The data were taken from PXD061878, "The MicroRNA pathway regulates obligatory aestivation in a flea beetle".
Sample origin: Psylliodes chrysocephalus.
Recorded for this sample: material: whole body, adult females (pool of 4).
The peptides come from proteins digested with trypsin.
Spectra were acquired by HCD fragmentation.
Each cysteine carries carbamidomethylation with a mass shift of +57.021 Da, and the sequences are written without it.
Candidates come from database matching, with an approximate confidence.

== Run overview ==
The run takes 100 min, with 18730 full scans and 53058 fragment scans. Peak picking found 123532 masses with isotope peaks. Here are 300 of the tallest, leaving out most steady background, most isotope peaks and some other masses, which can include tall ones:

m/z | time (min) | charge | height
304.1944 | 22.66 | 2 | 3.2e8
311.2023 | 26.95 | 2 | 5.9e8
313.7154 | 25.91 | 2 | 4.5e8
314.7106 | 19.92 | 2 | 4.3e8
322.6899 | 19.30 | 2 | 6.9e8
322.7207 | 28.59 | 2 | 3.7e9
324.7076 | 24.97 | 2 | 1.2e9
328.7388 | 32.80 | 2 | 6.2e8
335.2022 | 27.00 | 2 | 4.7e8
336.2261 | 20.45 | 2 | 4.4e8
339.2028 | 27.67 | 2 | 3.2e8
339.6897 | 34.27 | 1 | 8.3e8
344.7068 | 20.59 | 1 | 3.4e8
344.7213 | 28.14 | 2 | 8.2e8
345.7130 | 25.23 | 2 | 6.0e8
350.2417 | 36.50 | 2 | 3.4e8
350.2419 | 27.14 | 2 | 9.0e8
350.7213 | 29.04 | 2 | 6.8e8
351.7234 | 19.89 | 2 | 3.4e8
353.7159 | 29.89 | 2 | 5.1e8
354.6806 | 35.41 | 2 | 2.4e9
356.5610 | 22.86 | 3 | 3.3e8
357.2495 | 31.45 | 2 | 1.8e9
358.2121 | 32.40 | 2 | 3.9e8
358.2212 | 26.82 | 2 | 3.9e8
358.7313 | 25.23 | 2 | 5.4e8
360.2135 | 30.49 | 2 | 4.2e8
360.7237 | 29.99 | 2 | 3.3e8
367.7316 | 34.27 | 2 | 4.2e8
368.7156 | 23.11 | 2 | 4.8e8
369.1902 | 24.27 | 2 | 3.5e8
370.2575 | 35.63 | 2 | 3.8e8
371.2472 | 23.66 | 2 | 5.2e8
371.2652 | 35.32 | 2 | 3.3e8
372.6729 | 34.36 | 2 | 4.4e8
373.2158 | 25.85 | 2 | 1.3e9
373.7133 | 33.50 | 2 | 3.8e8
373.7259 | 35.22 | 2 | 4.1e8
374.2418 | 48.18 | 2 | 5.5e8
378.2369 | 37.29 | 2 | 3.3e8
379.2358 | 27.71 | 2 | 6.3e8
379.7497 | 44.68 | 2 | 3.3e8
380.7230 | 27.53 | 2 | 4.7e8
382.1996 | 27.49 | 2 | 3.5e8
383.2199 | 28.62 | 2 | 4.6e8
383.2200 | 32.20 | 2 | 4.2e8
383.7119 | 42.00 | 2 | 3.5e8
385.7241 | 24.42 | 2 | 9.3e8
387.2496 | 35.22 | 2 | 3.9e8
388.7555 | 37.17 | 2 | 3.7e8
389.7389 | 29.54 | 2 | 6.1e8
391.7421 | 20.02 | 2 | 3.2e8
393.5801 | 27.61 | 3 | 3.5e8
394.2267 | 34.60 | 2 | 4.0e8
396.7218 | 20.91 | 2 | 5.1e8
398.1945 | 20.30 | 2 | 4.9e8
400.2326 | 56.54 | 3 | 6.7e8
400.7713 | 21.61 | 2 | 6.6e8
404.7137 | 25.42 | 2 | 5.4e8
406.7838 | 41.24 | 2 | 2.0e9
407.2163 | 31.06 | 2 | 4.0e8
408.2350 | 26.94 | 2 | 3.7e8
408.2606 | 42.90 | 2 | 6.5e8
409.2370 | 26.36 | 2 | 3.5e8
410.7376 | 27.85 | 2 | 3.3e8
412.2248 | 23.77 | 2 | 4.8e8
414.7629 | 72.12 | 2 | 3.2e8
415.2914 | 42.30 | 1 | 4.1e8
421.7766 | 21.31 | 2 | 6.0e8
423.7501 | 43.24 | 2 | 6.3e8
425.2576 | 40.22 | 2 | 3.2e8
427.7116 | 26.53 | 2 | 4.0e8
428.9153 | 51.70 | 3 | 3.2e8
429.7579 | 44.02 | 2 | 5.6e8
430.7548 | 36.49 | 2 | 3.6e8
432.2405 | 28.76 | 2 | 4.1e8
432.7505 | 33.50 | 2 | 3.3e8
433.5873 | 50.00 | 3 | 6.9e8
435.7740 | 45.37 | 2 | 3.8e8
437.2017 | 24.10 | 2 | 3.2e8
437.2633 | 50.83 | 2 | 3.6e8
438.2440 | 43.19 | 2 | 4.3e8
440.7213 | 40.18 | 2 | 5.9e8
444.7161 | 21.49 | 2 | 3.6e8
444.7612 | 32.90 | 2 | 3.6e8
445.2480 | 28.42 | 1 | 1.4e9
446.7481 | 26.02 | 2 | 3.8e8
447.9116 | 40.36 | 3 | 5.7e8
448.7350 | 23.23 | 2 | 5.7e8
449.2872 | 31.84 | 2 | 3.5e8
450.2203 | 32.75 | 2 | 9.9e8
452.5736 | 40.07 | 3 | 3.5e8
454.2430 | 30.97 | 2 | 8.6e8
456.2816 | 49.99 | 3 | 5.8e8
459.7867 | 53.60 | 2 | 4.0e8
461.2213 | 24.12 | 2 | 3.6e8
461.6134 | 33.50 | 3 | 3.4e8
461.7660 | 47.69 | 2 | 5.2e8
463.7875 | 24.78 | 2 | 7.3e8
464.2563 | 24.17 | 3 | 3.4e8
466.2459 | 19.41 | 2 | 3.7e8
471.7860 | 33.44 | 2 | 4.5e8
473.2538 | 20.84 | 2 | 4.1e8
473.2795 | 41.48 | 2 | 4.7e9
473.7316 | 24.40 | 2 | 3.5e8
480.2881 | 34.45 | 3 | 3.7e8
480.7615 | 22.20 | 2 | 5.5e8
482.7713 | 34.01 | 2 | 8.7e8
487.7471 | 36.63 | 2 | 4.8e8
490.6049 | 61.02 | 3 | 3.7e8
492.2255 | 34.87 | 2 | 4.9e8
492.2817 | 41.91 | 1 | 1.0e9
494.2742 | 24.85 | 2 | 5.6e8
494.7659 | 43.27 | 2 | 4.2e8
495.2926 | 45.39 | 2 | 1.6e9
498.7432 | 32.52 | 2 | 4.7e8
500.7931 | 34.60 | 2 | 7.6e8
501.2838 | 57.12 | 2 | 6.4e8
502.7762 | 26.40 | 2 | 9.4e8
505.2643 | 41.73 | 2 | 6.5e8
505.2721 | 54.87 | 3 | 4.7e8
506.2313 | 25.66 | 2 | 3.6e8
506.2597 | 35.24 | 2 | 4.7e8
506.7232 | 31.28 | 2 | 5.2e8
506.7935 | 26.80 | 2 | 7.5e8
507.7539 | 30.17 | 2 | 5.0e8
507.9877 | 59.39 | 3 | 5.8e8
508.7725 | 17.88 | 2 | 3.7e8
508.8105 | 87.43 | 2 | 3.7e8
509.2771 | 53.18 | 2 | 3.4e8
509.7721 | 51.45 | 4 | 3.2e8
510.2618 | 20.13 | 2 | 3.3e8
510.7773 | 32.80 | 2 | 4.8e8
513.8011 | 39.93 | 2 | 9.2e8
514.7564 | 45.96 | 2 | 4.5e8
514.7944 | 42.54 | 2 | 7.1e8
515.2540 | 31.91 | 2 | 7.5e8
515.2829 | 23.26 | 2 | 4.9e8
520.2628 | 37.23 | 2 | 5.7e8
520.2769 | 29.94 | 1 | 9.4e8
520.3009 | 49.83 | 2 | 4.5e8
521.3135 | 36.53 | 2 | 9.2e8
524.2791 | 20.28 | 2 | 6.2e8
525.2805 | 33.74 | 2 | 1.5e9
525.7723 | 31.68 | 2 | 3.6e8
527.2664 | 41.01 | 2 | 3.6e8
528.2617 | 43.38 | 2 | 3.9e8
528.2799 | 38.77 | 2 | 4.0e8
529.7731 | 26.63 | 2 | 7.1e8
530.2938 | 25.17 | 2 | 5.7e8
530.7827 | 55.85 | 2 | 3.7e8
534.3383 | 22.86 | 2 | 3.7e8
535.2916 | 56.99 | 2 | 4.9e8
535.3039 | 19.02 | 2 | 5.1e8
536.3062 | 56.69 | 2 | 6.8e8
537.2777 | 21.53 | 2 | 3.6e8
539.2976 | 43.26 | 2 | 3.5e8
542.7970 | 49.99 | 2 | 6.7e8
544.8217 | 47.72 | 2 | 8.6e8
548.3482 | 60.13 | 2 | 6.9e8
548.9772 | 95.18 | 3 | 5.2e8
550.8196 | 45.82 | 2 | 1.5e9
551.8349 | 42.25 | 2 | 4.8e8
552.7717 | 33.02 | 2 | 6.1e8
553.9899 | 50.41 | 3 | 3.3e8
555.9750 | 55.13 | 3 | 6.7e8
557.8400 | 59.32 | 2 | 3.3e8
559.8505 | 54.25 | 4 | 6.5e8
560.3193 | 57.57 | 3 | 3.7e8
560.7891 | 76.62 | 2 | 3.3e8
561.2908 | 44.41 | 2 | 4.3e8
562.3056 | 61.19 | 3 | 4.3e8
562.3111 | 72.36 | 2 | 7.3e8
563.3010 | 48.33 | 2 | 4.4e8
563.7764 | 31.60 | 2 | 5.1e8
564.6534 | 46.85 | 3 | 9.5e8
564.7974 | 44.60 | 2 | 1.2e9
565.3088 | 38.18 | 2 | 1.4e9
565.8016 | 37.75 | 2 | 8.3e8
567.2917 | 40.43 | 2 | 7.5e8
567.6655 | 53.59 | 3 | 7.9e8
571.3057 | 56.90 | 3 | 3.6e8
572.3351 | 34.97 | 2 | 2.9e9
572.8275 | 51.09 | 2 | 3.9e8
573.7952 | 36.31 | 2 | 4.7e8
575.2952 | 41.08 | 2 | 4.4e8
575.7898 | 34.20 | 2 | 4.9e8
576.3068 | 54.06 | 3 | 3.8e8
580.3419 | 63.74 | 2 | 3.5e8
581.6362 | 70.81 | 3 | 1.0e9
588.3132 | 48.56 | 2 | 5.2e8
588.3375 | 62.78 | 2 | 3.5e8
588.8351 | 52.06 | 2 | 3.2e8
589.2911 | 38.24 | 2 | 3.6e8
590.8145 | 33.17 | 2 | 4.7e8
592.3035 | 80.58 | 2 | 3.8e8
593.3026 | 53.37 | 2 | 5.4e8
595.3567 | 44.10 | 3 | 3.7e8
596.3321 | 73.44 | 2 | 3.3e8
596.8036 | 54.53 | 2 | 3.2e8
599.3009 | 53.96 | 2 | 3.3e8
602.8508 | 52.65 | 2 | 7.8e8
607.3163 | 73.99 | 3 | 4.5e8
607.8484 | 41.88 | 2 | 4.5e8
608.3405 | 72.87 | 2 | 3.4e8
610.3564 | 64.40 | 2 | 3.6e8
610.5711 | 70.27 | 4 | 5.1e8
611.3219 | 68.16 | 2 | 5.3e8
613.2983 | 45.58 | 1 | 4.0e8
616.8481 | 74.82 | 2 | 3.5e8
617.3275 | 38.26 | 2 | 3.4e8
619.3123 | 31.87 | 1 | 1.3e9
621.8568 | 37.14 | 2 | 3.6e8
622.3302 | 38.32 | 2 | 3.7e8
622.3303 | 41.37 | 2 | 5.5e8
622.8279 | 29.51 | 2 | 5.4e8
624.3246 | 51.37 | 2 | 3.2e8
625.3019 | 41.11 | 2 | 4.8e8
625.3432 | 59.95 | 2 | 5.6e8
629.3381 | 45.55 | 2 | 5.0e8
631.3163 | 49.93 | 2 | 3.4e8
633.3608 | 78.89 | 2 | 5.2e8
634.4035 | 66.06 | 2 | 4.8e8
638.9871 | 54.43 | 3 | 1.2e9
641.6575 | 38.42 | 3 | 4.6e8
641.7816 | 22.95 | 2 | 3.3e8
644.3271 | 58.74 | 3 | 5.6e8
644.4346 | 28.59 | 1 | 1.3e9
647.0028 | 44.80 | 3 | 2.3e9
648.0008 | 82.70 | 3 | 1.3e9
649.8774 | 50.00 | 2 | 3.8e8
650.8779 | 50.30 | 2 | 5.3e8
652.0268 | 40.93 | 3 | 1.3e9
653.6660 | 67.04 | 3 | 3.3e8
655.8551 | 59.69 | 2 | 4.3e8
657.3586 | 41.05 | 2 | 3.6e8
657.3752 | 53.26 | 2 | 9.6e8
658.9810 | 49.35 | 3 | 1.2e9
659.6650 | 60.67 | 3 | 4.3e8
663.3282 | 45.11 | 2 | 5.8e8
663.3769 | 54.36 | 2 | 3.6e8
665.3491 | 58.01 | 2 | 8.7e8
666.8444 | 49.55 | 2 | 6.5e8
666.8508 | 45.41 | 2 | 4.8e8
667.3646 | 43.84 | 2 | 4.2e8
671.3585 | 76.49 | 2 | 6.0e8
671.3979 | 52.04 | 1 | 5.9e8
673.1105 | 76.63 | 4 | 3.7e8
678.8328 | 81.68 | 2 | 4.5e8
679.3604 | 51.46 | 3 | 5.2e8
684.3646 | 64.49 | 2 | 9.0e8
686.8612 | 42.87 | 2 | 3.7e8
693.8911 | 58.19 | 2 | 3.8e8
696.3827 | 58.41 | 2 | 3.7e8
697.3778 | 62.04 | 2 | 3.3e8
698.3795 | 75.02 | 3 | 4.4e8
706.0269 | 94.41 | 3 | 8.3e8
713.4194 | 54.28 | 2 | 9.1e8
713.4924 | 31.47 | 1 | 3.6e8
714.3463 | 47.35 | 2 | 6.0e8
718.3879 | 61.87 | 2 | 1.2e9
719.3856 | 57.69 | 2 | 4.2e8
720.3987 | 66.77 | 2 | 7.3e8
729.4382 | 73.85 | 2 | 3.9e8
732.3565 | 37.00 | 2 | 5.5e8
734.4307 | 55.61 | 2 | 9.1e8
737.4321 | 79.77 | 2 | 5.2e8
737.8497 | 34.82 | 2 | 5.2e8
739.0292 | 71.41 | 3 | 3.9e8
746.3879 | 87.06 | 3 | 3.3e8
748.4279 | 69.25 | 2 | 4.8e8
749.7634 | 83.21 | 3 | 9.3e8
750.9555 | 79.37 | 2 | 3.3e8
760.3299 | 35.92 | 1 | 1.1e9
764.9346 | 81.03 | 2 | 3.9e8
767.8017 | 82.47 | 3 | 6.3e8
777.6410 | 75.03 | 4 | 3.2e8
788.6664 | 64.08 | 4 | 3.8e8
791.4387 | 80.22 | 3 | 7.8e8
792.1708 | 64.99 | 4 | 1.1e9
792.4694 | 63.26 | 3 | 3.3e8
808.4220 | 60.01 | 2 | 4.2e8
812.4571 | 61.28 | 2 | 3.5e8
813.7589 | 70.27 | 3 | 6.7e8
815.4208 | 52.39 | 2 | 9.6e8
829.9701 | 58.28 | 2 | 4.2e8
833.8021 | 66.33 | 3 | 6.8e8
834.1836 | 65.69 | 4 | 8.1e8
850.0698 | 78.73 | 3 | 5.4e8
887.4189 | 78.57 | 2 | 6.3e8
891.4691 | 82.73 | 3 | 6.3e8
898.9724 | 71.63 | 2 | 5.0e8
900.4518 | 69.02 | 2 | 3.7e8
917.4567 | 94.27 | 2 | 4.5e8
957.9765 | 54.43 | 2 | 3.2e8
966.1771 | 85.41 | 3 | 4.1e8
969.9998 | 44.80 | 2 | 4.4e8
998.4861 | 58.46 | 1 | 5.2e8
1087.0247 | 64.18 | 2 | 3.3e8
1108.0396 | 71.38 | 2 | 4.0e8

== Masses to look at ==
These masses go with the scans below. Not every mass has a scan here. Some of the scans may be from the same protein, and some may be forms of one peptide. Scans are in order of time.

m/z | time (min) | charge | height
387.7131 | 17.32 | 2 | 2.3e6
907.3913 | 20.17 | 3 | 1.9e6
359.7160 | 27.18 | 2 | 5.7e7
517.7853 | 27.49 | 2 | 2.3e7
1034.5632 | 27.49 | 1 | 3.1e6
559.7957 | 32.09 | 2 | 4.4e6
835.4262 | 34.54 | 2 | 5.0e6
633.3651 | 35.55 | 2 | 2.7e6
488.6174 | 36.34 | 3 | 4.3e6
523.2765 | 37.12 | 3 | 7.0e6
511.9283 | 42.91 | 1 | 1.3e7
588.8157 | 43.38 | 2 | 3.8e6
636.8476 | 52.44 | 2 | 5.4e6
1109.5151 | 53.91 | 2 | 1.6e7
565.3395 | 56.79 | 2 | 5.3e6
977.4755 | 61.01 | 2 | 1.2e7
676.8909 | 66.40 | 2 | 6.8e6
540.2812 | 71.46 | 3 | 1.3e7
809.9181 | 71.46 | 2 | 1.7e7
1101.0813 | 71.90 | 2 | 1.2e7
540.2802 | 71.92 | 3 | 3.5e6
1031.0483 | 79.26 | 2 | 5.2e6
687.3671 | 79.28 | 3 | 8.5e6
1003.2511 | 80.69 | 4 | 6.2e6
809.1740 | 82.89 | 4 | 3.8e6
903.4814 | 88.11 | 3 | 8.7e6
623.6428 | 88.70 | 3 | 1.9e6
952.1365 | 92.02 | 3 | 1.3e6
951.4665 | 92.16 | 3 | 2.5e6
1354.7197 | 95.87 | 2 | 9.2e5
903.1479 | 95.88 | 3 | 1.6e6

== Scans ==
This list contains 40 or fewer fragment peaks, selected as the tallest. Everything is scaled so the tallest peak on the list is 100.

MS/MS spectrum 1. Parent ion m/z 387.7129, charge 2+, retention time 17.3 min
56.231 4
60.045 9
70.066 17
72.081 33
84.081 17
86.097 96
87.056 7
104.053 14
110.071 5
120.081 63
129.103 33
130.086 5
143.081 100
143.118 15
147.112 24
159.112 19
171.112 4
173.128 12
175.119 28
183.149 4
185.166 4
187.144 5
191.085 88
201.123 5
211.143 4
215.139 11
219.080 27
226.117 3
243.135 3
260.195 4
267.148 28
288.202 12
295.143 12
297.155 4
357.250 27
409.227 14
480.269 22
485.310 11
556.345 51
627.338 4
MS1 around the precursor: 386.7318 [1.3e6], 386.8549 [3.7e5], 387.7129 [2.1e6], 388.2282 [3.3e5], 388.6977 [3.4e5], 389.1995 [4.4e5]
Fragment assignments:
147.112  y1 +K
260.195  y2 +I
357.250  y3 +P
485.310  y5 +GA
556.345  y6 +A
219.080  b2 +SM
129.103  y1-H2O
130.086  y1-NH3
60.045  a1
191.085  a2
183.149  int(PI-CO)
211.143  int(PI)
226.117  int(GAP)
297.155  int(AGAP)
70.066  immonium P
84.081  immonium K-NH3
86.097  immonium L/I
104.053  immonium M
Match: SMAGAPIK
Confidence: 85%
From: Tyrosine--tRNA ligase (PSYICH_LOCUS5367, A0A9P0CUH9)

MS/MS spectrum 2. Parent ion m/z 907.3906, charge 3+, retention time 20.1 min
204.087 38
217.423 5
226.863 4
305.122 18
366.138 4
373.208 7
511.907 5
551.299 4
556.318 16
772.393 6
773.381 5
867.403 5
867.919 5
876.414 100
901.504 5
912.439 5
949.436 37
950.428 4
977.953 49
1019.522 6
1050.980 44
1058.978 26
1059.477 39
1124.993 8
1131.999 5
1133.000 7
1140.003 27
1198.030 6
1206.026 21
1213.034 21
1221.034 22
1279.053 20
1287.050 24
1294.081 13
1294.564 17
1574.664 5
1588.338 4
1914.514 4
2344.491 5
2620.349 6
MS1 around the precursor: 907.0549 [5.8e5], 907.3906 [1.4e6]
Fragment assignments: no assignments
Match: unknown

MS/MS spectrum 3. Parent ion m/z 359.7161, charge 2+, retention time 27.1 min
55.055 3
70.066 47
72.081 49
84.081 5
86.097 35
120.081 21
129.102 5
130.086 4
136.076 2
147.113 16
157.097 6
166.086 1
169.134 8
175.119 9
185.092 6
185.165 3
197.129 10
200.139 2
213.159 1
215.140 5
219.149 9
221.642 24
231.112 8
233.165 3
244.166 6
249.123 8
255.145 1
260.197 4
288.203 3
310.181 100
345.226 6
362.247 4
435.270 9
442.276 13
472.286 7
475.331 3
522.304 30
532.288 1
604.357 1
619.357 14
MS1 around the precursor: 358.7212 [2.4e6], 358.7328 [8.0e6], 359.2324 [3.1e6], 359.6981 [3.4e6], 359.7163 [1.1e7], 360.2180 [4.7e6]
Fragment assignments: no assignments
Match: unassigned

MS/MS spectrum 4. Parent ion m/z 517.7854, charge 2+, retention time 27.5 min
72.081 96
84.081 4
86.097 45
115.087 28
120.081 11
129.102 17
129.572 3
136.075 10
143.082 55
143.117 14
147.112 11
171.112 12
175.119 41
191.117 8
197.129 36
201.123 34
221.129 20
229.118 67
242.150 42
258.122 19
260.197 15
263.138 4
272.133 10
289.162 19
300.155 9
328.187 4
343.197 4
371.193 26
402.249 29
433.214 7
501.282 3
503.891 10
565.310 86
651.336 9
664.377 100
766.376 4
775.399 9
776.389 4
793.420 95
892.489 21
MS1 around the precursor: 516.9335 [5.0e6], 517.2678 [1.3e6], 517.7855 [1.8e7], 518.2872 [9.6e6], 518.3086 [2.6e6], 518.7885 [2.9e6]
Fragment assignments:
175.119  y1 +R
289.162  y2 +N
402.249  y3 +I
565.310  y4 +Y
664.377  y5 +V
793.420  y6 +E
892.489  y7 +V
143.082  b2 +AA
242.150  b3 +V
371.193  b4 +E
272.133  y2-NH3
776.389  y6-NH3
115.087  a2
343.197  a4
143.117  int(AV-CO)
171.112  int(AV)
201.123  int(VE-CO)
229.118  int(VE)
263.138  int(VY)
300.155  int(AVE)
328.187  int(VEV)
72.081  immonium V
86.097  immonium L/I
136.075  immonium Y
Match: AAVEVYINR
Confidence: 99%
From: Tyrosine--tRNA ligase (PSYICH_LOCUS5367, A0A9P0CUH9)

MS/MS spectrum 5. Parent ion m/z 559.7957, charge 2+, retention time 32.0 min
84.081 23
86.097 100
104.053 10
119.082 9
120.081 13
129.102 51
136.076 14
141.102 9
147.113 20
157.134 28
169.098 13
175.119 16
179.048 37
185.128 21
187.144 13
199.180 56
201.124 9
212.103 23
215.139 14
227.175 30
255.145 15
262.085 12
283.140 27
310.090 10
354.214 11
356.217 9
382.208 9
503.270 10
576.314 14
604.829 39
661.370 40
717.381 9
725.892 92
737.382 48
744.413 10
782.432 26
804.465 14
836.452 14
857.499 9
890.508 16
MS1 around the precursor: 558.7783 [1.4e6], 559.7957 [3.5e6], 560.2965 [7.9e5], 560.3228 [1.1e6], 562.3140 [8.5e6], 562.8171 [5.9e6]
Fragment assignments:
147.113  y1 +K
737.382  y7
836.452  y8 +V
212.103  b3 +GGP
283.140  b4 +A
382.208  b5 +V
129.102  y1-H2O
255.145  a4
354.214  a5
84.081  immonium K-NH3
86.097  immonium L/I
120.081  immonium F
Match: GGPAVGFGDTIK
Confidence: 90%
From: Serine hydrolase domain-containing protein (PSYICH_LOCUS11955, A0A9P0D576)

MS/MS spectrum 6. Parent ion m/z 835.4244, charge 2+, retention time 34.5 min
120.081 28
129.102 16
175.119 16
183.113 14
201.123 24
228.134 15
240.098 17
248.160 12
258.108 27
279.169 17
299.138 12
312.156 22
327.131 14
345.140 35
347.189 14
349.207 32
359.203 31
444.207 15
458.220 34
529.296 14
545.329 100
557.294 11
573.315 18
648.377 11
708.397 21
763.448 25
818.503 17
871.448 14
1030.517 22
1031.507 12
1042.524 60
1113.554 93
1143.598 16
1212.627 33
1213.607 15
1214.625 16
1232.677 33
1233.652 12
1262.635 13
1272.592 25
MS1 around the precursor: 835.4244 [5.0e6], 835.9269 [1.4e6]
Fragment assignments:
175.119  y1 +R
359.203  y3 +PS
1030.517  y9
1143.598  y10 +I
1214.625  y11 +A
Match: GPATQ[Deamidated]AITNDEIVPSR
Confidence: 55%
From: Tyrosine--tRNA ligase (PSYICH_LOCUS5367, A0A9P0CUH9), if the peptide is right

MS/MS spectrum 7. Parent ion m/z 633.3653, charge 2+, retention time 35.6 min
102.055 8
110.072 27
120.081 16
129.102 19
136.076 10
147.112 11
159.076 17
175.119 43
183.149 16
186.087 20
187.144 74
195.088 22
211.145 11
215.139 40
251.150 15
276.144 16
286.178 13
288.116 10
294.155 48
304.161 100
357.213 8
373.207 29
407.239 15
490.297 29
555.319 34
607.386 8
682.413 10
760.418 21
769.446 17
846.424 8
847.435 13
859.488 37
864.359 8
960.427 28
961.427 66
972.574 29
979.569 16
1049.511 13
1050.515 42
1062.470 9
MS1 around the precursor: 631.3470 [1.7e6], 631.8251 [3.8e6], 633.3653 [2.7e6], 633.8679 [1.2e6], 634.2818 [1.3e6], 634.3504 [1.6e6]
Fragment assignments:
175.119  y1 +R
760.418  y6
859.488  y7 +V
972.574  y8 +L
555.319  y9 2+ +H
294.155  b3 +GVH
407.239  b4 +L
276.144  b3-H2O
847.435  b8-H2O
129.102  a2
102.055  immonium E
110.072  immonium H
Match: GVHLVTEEILR
Confidence: 99%
From: Uncharacterized protein (PSYICH_LOCUS1992, A0A9P0CG92)

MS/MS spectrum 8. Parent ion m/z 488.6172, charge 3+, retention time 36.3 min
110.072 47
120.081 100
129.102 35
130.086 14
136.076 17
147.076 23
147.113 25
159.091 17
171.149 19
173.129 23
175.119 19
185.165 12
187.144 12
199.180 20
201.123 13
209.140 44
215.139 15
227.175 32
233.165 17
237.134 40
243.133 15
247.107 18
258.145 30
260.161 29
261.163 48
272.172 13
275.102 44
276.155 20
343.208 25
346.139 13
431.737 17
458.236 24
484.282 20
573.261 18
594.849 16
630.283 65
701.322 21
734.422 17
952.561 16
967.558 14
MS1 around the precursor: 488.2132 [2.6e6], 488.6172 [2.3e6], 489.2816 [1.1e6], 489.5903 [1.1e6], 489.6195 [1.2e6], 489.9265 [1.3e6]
Fragment assignments:
147.113  y1 +K
276.155  y2 +E
967.558  y8
484.282  y8 2+
237.134  b2 +HV
594.849  b10 2+
129.102  y1-H2O
130.086  y1-NH3
258.145  y2-H2O
209.140  a2
110.072  immonium H
120.081  immonium F
Match: HVIFPLLRPDEK
Confidence: 90%
From: Tyrosine--tRNA ligase (PSYICH_LOCUS5367, A0A9P0CUH9)

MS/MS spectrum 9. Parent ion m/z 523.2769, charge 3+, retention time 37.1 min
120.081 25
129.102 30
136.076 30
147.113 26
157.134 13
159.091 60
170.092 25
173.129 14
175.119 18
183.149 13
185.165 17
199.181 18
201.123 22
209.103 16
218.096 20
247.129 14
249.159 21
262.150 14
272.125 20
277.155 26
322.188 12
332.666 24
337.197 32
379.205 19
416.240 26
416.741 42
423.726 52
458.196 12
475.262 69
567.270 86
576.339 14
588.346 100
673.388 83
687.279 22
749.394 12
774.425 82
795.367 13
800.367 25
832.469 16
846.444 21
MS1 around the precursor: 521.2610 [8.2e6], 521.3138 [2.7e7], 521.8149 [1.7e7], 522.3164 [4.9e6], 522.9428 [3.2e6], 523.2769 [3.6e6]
Fragment assignments:
147.113  y1 +K
576.339  y6
673.388  y7 +P
337.197  y7 2+
209.103  b2 +AH
322.188  b3 +L
567.270  b5 +MN
332.666  b6 2+ +P
795.367  b7 +M
129.102  y1-H2O
Match: AHLMNPMVPGLTGTK selected as M+1
Confidence: 99%
From: Tyrosine--tRNA ligase (PSYICH_LOCUS5367, A0A9P0CUH9)

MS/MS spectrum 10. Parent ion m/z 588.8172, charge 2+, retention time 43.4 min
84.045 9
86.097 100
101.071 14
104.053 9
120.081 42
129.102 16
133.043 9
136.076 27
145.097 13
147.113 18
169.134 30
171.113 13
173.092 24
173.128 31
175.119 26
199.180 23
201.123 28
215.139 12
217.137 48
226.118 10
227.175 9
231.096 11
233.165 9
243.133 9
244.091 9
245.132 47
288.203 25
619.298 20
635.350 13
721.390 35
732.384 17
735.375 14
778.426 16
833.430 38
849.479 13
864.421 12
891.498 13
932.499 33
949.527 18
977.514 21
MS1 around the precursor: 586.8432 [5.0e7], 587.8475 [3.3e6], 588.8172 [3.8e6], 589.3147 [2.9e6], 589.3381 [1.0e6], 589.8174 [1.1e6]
Fragment assignments:
175.119  y1 +R
288.203  y2 +L
619.298  y5 +NGC
732.384  y6 +L
833.430  y7 +T
932.499  y8 +V
245.132  b2 +LM
217.137  a2
173.128  int(VT-CO)
201.123  int(VT)
215.139  int(TL)
86.097  immonium L/I
104.053  immonium M
133.043  immonium C(cam)
Match: LMVTLNGCLR
Confidence: 90%
From: Uncharacterized protein (PSYICH_LOCUS1992, A0A9P0CG92)

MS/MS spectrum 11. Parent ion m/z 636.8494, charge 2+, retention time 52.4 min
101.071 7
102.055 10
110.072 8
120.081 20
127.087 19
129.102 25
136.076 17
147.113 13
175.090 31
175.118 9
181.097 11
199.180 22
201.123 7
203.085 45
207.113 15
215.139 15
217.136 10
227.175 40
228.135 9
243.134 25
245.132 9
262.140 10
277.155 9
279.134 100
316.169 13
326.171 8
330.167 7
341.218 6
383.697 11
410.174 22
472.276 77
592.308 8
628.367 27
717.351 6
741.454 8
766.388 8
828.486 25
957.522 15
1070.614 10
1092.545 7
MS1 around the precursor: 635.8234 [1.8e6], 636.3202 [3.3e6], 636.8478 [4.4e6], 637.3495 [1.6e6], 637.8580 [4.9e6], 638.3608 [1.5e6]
Fragment assignments:
147.113  y1 +K
262.140  y2 +D
472.276  y4 +PL
628.367  y6 +GV
741.454  y7 +I
828.486  y8 +S
957.522  y9 +E
1070.614  y10 +L
203.085  b2 +AM
316.169  b3 +L
129.102  y1-H2O
175.090  a2
326.171  int(PLD)
330.167  int(LES)
102.055  immonium E
Match: AMLESIGVPLDK
Confidence: 99%
From: Tyrosine--tRNA ligase (PSYICH_LOCUS5367, A0A9P0CUH9)

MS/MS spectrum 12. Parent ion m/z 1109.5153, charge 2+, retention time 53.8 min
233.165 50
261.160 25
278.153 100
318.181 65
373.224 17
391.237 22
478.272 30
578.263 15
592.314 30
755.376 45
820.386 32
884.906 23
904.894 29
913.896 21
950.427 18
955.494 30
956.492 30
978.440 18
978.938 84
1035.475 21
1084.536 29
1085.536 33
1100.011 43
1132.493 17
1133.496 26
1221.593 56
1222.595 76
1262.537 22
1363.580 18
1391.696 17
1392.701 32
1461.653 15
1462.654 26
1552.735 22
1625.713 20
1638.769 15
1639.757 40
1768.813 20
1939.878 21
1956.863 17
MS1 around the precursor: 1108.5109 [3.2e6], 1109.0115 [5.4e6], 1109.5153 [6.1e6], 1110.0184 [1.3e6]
Fragment assignments: no assignments
Match: no reliable match

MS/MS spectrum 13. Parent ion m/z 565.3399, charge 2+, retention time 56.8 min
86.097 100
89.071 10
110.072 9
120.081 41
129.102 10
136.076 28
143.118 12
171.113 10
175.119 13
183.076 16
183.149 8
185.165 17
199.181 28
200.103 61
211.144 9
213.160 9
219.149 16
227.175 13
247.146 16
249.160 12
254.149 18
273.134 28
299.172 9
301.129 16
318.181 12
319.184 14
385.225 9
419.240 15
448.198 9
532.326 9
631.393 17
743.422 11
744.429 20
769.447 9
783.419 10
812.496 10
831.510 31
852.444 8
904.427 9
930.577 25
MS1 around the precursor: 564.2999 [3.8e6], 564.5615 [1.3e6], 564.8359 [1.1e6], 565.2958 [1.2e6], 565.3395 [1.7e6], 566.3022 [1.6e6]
Fragment assignments:
175.119  y1 +R
419.240  y3 +PF
532.326  y4 +I
631.393  y5 +V
831.510  y7 +SL
930.577  y8 +V
200.103  b2 +AQ
299.172  b3 +V
183.076  b2-NH3
183.149  int(IP-CO)
185.165  int(LV-CO)
211.144  int(IP)
213.160  int(LV)
86.097  immonium L/I
120.081  immonium F
Match: AQVSLVIPFR
Confidence: 95%
From: TBC1 domain family member 9 (PSYICH_LOCUS1877, A0A9P0CIL2)

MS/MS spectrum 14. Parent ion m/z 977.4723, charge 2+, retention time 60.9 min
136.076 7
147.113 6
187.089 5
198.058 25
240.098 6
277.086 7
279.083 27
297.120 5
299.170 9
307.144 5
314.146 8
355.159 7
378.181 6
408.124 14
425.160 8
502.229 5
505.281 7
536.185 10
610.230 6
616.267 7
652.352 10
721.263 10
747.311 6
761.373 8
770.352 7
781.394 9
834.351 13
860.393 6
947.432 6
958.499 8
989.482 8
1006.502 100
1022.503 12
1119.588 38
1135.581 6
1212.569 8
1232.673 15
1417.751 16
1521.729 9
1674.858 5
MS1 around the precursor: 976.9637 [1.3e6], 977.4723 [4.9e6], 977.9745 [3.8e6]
Fragment assignments: no assignments
Match: unidentified

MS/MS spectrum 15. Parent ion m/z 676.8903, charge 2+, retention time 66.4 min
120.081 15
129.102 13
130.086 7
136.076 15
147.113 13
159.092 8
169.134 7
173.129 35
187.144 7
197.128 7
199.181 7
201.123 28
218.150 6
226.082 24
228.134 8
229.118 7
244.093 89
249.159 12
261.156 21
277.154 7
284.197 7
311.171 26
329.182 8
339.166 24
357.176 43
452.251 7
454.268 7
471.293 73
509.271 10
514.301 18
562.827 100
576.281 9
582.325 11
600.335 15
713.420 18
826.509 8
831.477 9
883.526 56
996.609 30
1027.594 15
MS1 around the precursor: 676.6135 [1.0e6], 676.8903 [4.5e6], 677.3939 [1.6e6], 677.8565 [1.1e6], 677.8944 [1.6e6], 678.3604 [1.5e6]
Fragment assignments:
147.113  y1 +K
261.156  y2 +N
471.293  y4 +PI
600.335  y5 +E
713.420  y6 +I
826.509  y7 +L
883.526  y8 +G
996.609  y9 +L
244.093  b2 +EN
357.176  b3 +I
129.102  y1-H2O
130.086  y1-NH3
454.268  y4-NH3
582.325  y5-H2O
226.082  b2-H2O
339.166  b3-H2O
452.251  b4-H2O
509.271  b5-H2O
329.182  a3
228.134  int(NI)
284.197  int(ILG)
Match: ENILGLIEPINK
Confidence: 99%
From: Putative hydroxypyruvate isomerase (PSYICH_LOCUS4143, A0A9P0CNW0)

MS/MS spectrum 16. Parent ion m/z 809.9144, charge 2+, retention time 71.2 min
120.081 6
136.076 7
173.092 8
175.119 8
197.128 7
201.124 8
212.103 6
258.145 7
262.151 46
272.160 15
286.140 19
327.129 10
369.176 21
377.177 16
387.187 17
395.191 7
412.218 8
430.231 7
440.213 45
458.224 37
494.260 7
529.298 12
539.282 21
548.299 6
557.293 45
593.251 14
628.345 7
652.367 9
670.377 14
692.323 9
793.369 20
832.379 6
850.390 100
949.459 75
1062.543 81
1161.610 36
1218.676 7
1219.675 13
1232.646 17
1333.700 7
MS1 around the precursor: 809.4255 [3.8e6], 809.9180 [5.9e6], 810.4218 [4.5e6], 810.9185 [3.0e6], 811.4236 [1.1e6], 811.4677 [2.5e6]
Fragment assignments:
175.119  y1 +R
262.151  y2 +S
377.177  y3 +D
593.251  y5 +TD
692.323  y6 +V
793.369  y7 +T
850.390  y8 +G
949.459  y9 +V
1062.543  y10 +I
1161.610  y11 +V
1232.646  y12 +A
1333.700  y13 +T
286.140  b3 +DGL
387.187  b4 +T
458.224  b5 +A
557.293  b6 +V
670.377  b7 +I
832.379  y8-H2O
369.176  b4-H2O
440.213  b5-H2O
539.282  b6-H2O
652.367  b7-H2O
258.145  a3
430.231  a5
529.298  a6
173.092  int(TA)
201.124  int(TV)
272.160  int(GLT)
Match: DGLTAVIVGTVTDDSR
Confidence: 99%
From: Large ribosomal subunit protein eL18 (PSYICH_LOCUS1353, A0A9P0CJX5)

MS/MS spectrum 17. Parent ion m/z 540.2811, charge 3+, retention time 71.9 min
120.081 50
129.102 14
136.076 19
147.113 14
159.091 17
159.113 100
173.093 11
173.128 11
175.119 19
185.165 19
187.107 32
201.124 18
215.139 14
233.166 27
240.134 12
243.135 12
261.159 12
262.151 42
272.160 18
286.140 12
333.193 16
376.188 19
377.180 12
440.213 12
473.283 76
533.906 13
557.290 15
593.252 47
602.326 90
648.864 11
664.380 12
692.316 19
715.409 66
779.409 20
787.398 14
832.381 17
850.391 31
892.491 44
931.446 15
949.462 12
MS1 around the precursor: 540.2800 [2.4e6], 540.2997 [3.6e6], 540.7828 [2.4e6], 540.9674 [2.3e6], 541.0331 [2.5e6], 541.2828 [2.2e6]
The same neutral mass as scan 16, at another charge. The peaks in common include that scan's b6, y1, y2, y3, y5, y6, y8 and y9.
Fragment assignments:
175.119  y1 +R
262.151  y2 +S
377.180  y3 +D
593.252  y5 +TD
692.316  y6 +V
850.391  y8 +GT
949.462  y9 +V
286.140  b3 +DGL
557.290  b6 +TAV
832.381  y8-H2O
931.446  y9-H2O
440.213  b5-H2O
272.160  int(GLT)
Match: DGLTAVIVGTVTDDSR
Confidence: 99%
From: Large ribosomal subunit protein eL18 (PSYICH_LOCUS1353, A0A9P0CJX5)

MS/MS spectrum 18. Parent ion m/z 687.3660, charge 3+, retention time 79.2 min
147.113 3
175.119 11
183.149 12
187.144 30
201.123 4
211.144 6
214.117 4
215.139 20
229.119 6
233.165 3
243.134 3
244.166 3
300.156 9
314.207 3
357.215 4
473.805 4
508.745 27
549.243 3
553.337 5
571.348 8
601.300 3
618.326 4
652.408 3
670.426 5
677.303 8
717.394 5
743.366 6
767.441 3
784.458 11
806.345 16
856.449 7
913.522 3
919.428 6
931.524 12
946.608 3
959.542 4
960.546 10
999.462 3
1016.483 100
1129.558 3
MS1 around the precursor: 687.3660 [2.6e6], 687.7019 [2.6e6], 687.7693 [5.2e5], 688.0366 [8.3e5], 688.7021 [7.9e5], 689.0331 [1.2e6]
Fragment assignments:
175.119  y1 +R
549.243  y4 +MQD
677.303  y5 +Q
806.345  y6 +E
919.428  y7 +I
1016.483  y8 +P
508.745  y8 2+
1129.558  y9 +I
215.139  b2 +TI
314.207  b3 +V
571.348  b6 +SGL
784.458  b8 +VN
931.524  b9 +F
999.462  y8-NH3
553.337  b6-H2O
652.408  b7-H2O
913.522  b9-H2O
187.144  a2
183.149  int(IP-CO)
211.144  int(IP)
214.117  int(VN)
243.134  int(IE)
357.215  int(IVSG)
Match: TIVSGLVNFIPIEQMQDR
Confidence: 99%
From: Tyrosine--tRNA ligase (PSYICH_LOCUS5367, A0A9P0CUH9)

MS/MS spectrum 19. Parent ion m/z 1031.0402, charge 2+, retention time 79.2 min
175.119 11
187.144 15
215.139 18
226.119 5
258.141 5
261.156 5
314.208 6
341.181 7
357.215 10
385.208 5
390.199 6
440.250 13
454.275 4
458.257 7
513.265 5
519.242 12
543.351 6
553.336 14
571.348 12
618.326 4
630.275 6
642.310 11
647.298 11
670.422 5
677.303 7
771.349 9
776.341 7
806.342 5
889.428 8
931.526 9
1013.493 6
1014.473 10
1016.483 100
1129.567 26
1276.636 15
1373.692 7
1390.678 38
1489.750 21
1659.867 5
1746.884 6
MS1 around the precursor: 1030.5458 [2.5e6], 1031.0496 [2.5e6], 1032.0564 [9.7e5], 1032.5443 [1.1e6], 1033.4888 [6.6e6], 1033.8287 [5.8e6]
Fragment assignments:
175.119  y1 +R
677.303  y5
806.342  y6 +E
1016.483  y8 +PI
1129.567  y9 +I
1276.636  y10 +F
1390.678  y11 +N
1489.750  y12 +V
1659.867  y14 +GL
1746.884  y15 +S
215.139  b2 +TI
314.208  b3 +V
458.257  b5 +SG
571.348  b6 +L
931.526  b9 +VNF
440.250  b5-H2O
553.336  b6-H2O
187.144  a2
543.351  a6
357.215  int(IVSG)
Match: TIVSGLVNFIPIEQMQDR selected as M+1
Confidence: 90%
From: Tyrosine--tRNA ligase (PSYICH_LOCUS5367, A0A9P0CUH9)

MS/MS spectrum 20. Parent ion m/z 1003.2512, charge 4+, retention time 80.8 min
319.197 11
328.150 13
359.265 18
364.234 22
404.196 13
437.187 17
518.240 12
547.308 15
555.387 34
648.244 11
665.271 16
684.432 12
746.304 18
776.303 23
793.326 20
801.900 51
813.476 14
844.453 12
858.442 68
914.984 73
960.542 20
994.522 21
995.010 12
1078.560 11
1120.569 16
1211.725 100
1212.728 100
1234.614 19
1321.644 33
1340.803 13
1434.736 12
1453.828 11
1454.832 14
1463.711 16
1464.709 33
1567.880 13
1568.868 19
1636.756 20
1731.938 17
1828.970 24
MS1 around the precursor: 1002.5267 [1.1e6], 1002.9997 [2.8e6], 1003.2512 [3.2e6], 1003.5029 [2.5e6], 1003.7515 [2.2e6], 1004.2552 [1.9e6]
Fragment assignments:
359.265  y3 +IVK
555.387  y5 +PV
684.432  y6 +E
813.476  y7 +E
960.542  y8 +F
1120.569  y9 +C
1234.614  y10 +N
1321.644  y11 +S
1434.736  y12 +L
364.234  b3 +IHL
801.900  b14 2+
858.442  b15 2+ +I
1828.970  b16 +I
914.984  b16 2+
1078.560  b19 2+ +PTE
328.150  int(PTE)
Match: IHLPSLHIFGENDEIIPTEMSEALSNCFEEPVIVK selected as M+2
Confidence: 90%
From: Serine hydrolase domain-containing protein (PSYICH_LOCUS11955, A0A9P0D576)

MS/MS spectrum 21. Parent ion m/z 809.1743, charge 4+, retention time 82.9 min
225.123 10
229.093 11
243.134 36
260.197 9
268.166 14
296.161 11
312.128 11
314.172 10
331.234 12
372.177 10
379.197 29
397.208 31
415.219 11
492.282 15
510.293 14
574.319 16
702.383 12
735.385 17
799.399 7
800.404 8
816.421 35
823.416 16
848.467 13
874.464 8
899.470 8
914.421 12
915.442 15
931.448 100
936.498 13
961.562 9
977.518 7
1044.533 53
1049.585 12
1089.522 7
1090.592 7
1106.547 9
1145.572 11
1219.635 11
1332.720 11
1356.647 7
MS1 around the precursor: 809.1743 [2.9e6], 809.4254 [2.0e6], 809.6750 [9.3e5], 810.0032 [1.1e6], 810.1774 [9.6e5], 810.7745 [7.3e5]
Fragment assignments: no assignments
Match: no reliable match

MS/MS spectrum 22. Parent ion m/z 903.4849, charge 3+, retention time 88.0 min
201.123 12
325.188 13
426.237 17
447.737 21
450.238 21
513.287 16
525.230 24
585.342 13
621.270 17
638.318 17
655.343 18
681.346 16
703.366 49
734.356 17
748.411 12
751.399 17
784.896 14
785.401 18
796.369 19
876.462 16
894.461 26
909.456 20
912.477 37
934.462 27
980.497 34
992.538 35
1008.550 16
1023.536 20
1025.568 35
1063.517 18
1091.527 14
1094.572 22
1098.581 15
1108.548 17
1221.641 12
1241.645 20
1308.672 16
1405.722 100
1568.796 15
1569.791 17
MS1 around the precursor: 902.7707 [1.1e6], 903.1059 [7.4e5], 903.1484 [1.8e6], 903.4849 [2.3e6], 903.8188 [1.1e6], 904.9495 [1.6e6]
Fragment assignments:
681.346  y5
796.369  y6 +D
909.456  y7 +L
980.497  y8 +A
1108.548  y9 +Q
1221.641  y10 +L
1308.672  y11 +S
1405.722  y12 +P
703.366  y12 2+
1568.796  y13 +Y
784.896  y13 2+
655.343  b6
912.477  b9 +LSG
1025.568  b10 +L
1091.527  y9-NH3
525.230  b5-NH3
638.318  b6-NH3
751.399  b7-NH3
894.461  b9-H2O
1008.550  b10-NH3
201.123  int(LS)
426.237  int(PSLQ)
785.401  y13 2+ isotope
1569.791  y13 isotope
Match: QVENALLSGLLYPSLQALDEEYLK selected as M+2
Confidence: 99%
From: Tyrosine--tRNA ligase (PSYICH_LOCUS5367, A0A9P0CUH9)

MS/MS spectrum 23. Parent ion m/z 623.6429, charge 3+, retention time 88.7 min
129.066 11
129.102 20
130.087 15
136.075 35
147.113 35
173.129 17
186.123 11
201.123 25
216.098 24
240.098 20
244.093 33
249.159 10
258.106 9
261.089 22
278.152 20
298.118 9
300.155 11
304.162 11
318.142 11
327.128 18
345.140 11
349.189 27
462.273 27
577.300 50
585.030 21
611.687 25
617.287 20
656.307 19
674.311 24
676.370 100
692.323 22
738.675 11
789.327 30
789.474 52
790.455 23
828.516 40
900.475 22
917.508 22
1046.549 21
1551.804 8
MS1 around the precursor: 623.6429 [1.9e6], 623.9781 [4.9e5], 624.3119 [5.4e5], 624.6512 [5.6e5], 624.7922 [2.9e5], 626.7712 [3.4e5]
Fragment assignments:
147.113  y1 +K
278.152  y2 +M
349.189  y3 +A
462.273  y4 +L
577.300  y5 +D
676.370  y6 +V
917.508  y8 +QL
1046.549  y9 +E
244.093  b2 +NE
345.140  b3 +T
692.323  b6 +FSL
129.102  y1-H2O
130.087  y1-NH3
900.475  y8-NH3
327.128  b3-H2O
674.311  b6-H2O
216.098  a2
173.129  int(SL-CO)
201.123  int(SL)
240.098  int(EQ-H2O)
258.106  int(EQ)
261.089  int(ME)
300.155  int(DLA)
Match: NETFSLMEQLVDLAMK
Confidence: 99%
From: TBC1 domain family member 9 (PSYICH_LOCUS1877, A0A9P0CIL2)

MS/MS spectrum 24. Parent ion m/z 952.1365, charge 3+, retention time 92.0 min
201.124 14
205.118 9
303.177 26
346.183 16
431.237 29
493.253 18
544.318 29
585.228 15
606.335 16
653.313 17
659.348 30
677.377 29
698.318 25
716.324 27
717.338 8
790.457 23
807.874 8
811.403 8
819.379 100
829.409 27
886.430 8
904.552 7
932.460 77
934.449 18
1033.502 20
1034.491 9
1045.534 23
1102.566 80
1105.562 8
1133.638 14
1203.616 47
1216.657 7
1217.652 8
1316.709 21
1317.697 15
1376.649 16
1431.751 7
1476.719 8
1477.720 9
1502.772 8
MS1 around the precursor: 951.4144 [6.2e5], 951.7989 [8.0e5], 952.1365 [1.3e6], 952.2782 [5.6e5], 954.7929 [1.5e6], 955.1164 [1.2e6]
Fragment assignments:
303.177  y2 +QR
431.237  y3 +Q
544.318  y4 +L
659.348  y5 +D
819.379  y6 +C
932.460  y7 +L
1045.534  y8 +L
1102.566  y9 +G
1203.616  y10 +T
1316.709  y11 +L
1476.719  y12 +C
716.324  b7
829.409  b8 +L
886.430  b9 +G
1033.502  b10 +F
1376.649  b14
585.228  b6-H2O
698.318  b7-H2O
811.403  b8-H2O
1477.720  y12 isotope
Match: EGPFDGILGFSQGACLTGLLCDLQQR selected as M+2
Confidence: 90%
From: Serine hydrolase domain-containing protein (PSYICH_LOCUS11955, A0A9P0D576)

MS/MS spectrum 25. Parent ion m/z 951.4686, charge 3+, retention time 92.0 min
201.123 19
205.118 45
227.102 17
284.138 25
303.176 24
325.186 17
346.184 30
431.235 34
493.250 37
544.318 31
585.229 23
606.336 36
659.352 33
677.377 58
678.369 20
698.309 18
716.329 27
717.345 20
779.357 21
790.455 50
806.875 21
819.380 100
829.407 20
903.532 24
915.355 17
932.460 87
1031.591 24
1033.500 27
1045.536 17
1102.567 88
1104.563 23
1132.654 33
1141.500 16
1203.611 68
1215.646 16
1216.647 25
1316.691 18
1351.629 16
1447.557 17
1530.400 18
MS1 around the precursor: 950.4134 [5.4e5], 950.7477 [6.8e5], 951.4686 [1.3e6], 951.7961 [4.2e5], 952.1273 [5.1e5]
Fragment assignments:
303.176  y2 +QR
431.235  y3 +Q
544.318  y4 +L
659.352  y5 +D
819.380  y6 +C
932.460  y7 +L
1045.536  y8 +L
1102.567  y9 +G
1203.611  y10 +T
1316.691  y11 +L
716.329  b7
829.407  b8 +L
1033.500  b10 +GF
585.229  b6-H2O
698.309  b7-H2O
Match: EGPFDGILGFSQGACLTGLLCDLQQR
Confidence: 90%
From: Serine hydrolase domain-containing protein (PSYICH_LOCUS11955, A0A9P0D576)

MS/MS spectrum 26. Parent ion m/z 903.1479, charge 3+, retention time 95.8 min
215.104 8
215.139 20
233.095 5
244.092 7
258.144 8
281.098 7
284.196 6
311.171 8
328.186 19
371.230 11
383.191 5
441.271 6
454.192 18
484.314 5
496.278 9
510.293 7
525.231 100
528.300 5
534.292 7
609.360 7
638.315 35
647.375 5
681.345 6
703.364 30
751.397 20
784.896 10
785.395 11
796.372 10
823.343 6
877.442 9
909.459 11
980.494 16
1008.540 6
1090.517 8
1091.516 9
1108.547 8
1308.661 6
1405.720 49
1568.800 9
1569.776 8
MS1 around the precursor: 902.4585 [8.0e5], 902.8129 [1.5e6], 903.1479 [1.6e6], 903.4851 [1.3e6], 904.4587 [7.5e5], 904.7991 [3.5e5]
Fragment assignments:
681.345  y5
796.372  y6 +D
909.459  y7 +L
980.494  y8 +A
1108.547  y9 +Q
1308.661  y11 +SL
1405.720  y12 +P
703.364  y12 2+
784.896  y13 2+ +Y
534.292  y4-H2O
1091.516  y9-NH3
454.192  b4-NH3
525.231  b5-NH3
638.315  b6-NH3
751.397  b7-NH3
1008.540  b10-NH3
244.092  int(EN)
258.144  int(LSG)
284.196  int(GLL)
371.230  int(LLSG)
785.395  y13 2+ isotope
Match: QVENALLSGLLYPSLQALDEEYLK selected as M+1
Confidence: 85%
From: Tyrosine--tRNA ligase (PSYICH_LOCUS5367, A0A9P0CUH9)

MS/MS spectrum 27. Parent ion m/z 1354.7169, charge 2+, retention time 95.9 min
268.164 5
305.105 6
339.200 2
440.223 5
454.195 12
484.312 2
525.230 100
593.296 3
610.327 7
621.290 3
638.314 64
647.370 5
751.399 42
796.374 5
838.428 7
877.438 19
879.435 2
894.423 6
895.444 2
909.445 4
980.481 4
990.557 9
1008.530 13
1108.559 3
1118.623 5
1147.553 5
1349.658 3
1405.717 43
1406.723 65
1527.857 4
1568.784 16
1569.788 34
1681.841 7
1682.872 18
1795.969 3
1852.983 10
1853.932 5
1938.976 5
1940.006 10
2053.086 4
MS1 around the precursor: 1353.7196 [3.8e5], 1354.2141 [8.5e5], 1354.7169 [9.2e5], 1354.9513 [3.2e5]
Fragment assignments:
796.374  y6
909.445  y7 +L
980.481  y8 +A
1108.559  y9 +Q
1405.717  y12 +PSL
1568.784  y13 +Y
1681.841  y14 +L
1938.976  y17 +SGL
1118.623  y20 2+ +ALL
454.195  b4-NH3
525.230  b5-NH3
638.314  b6-NH3
751.399  b7-NH3
838.428  b8-NH3
895.444  b9-NH3
1008.530  b10-NH3
1406.723  y12 isotope
1569.788  y13 isotope
Match: QVENALLSGLLYPSLQALDEEYLK selected as M+2
Confidence: 85%
From: Tyrosine--tRNA ligase (PSYICH_LOCUS5367, A0A9P0CUH9)

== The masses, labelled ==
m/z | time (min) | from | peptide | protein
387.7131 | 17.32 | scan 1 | SMAGAPIK | Tyrosine--tRNA ligase (A0A9P0CUH9)
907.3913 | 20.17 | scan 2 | unknown | -
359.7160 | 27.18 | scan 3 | unknown | -
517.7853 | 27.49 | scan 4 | AAVEVYINR | Tyrosine--tRNA ligase (A0A9P0CUH9)
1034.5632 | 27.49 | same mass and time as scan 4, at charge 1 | AAVEVYINR | Tyrosine--tRNA ligase (A0A9P0CUH9)
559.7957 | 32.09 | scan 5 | GGPAVGFGDTIK | Serine hydrolase domain-containing protein (A0A9P0D576)
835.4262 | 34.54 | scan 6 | GPATQ[Deamidated]AITNDEIVPSR (uncertain) | Tyrosine--tRNA ligase (A0A9P0CUH9), if the peptide is right
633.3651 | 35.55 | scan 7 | GVHLVTEEILR | Uncharacterized protein (A0A9P0CG92)
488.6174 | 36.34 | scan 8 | HVIFPLLRPDEK | Tyrosine--tRNA ligase (A0A9P0CUH9)
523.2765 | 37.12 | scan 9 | AHLMNPMVPGLTGTK selected as M+1 | Tyrosine--tRNA ligase (A0A9P0CUH9)
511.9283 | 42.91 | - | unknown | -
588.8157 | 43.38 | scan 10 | LMVTLNGCLR | Uncharacterized protein (A0A9P0CG92)
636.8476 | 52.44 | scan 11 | AMLESIGVPLDK | Tyrosine--tRNA ligase (A0A9P0CUH9)
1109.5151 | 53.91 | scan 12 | unknown | -
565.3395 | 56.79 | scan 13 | AQVSLVIPFR | TBC1 domain family member 9 (A0A9P0CIL2)
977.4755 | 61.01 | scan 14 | unknown | -
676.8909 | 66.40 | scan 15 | ENILGLIEPINK | Putative hydroxypyruvate isomerase (A0A9P0CNW0)
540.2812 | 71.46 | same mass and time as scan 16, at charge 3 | DGLTAVIVGTVTDDSR | Large ribosomal subunit protein eL18 (A0A9P0CJX5)
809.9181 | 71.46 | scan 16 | DGLTAVIVGTVTDDSR | Large ribosomal subunit protein eL18 (A0A9P0CJX5)
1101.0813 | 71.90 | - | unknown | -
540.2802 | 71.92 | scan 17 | DGLTAVIVGTVTDDSR | Large ribosomal subunit protein eL18 (A0A9P0CJX5)
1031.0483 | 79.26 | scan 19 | TIVSGLVNFIPIEQMQDR selected as M+1 | Tyrosine--tRNA ligase (A0A9P0CUH9)
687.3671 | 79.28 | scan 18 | TIVSGLVNFIPIEQMQDR | Tyrosine--tRNA ligase (A0A9P0CUH9)
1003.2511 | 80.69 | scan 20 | IHLPSLHIFGENDEIIPTEMSEALSNCFEEPVIVK selected as M+2 | Serine hydrolase domain-containing protein (A0A9P0D576)
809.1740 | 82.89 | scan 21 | unknown | -
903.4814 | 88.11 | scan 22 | QVENALLSGLLYPSLQALDEEYLK selected as M+2 | Tyrosine--tRNA ligase (A0A9P0CUH9)
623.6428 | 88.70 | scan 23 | NETFSLMEQLVDLAMK | TBC1 domain family member 9 (A0A9P0CIL2)
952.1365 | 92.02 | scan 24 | EGPFDGILGFSQGACLTGLLCDLQQR selected as M+2 | Serine hydrolase domain-containing protein (A0A9P0D576)
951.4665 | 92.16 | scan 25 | EGPFDGILGFSQGACLTGLLCDLQQR | Serine hydrolase domain-containing protein (A0A9P0D576)
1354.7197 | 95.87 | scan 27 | QVENALLSGLLYPSLQALDEEYLK selected as M+2 | Tyrosine--tRNA ligase (A0A9P0CUH9)
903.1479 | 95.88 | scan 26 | QVENALLSGLLYPSLQALDEEYLK selected as M+1 | Tyrosine--tRNA ligase (A0A9P0CUH9)

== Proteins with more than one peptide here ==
- Scans 1, 4, 8, 9, 11, 18, 19, 22, 26 and 27: 7 peptides of Tyrosine--tRNA ligase (PSYICH_LOCUS5367, A0A9P0CUH9). These scans cover residues 105-116, 157-180, 210-224, 268-279, 316-324, 403-420 and 523-530 of its 530 residues. Scan 6 may belong here too.
- Scans 5, 20, 24 and 25: 3 peptides of Serine hydrolase domain-containing protein (PSYICH_LOCUS11955, A0A9P0D576). These scans cover residues 102-113, 122-147 and 178-212 of its 250 residues.
- Scans 7 and 10: 2 peptides of Uncharacterized protein (PSYICH_LOCUS1992, A0A9P0CG92). These scans cover residues 27-37 and 143-152 of its 170 residues.
- Scans 13 and 23: 2 peptides of TBC1 domain family member 9 (PSYICH_LOCUS1877, A0A9P0CIL2). These scans cover residues 231-246 and 337-346 of its 1148 residues.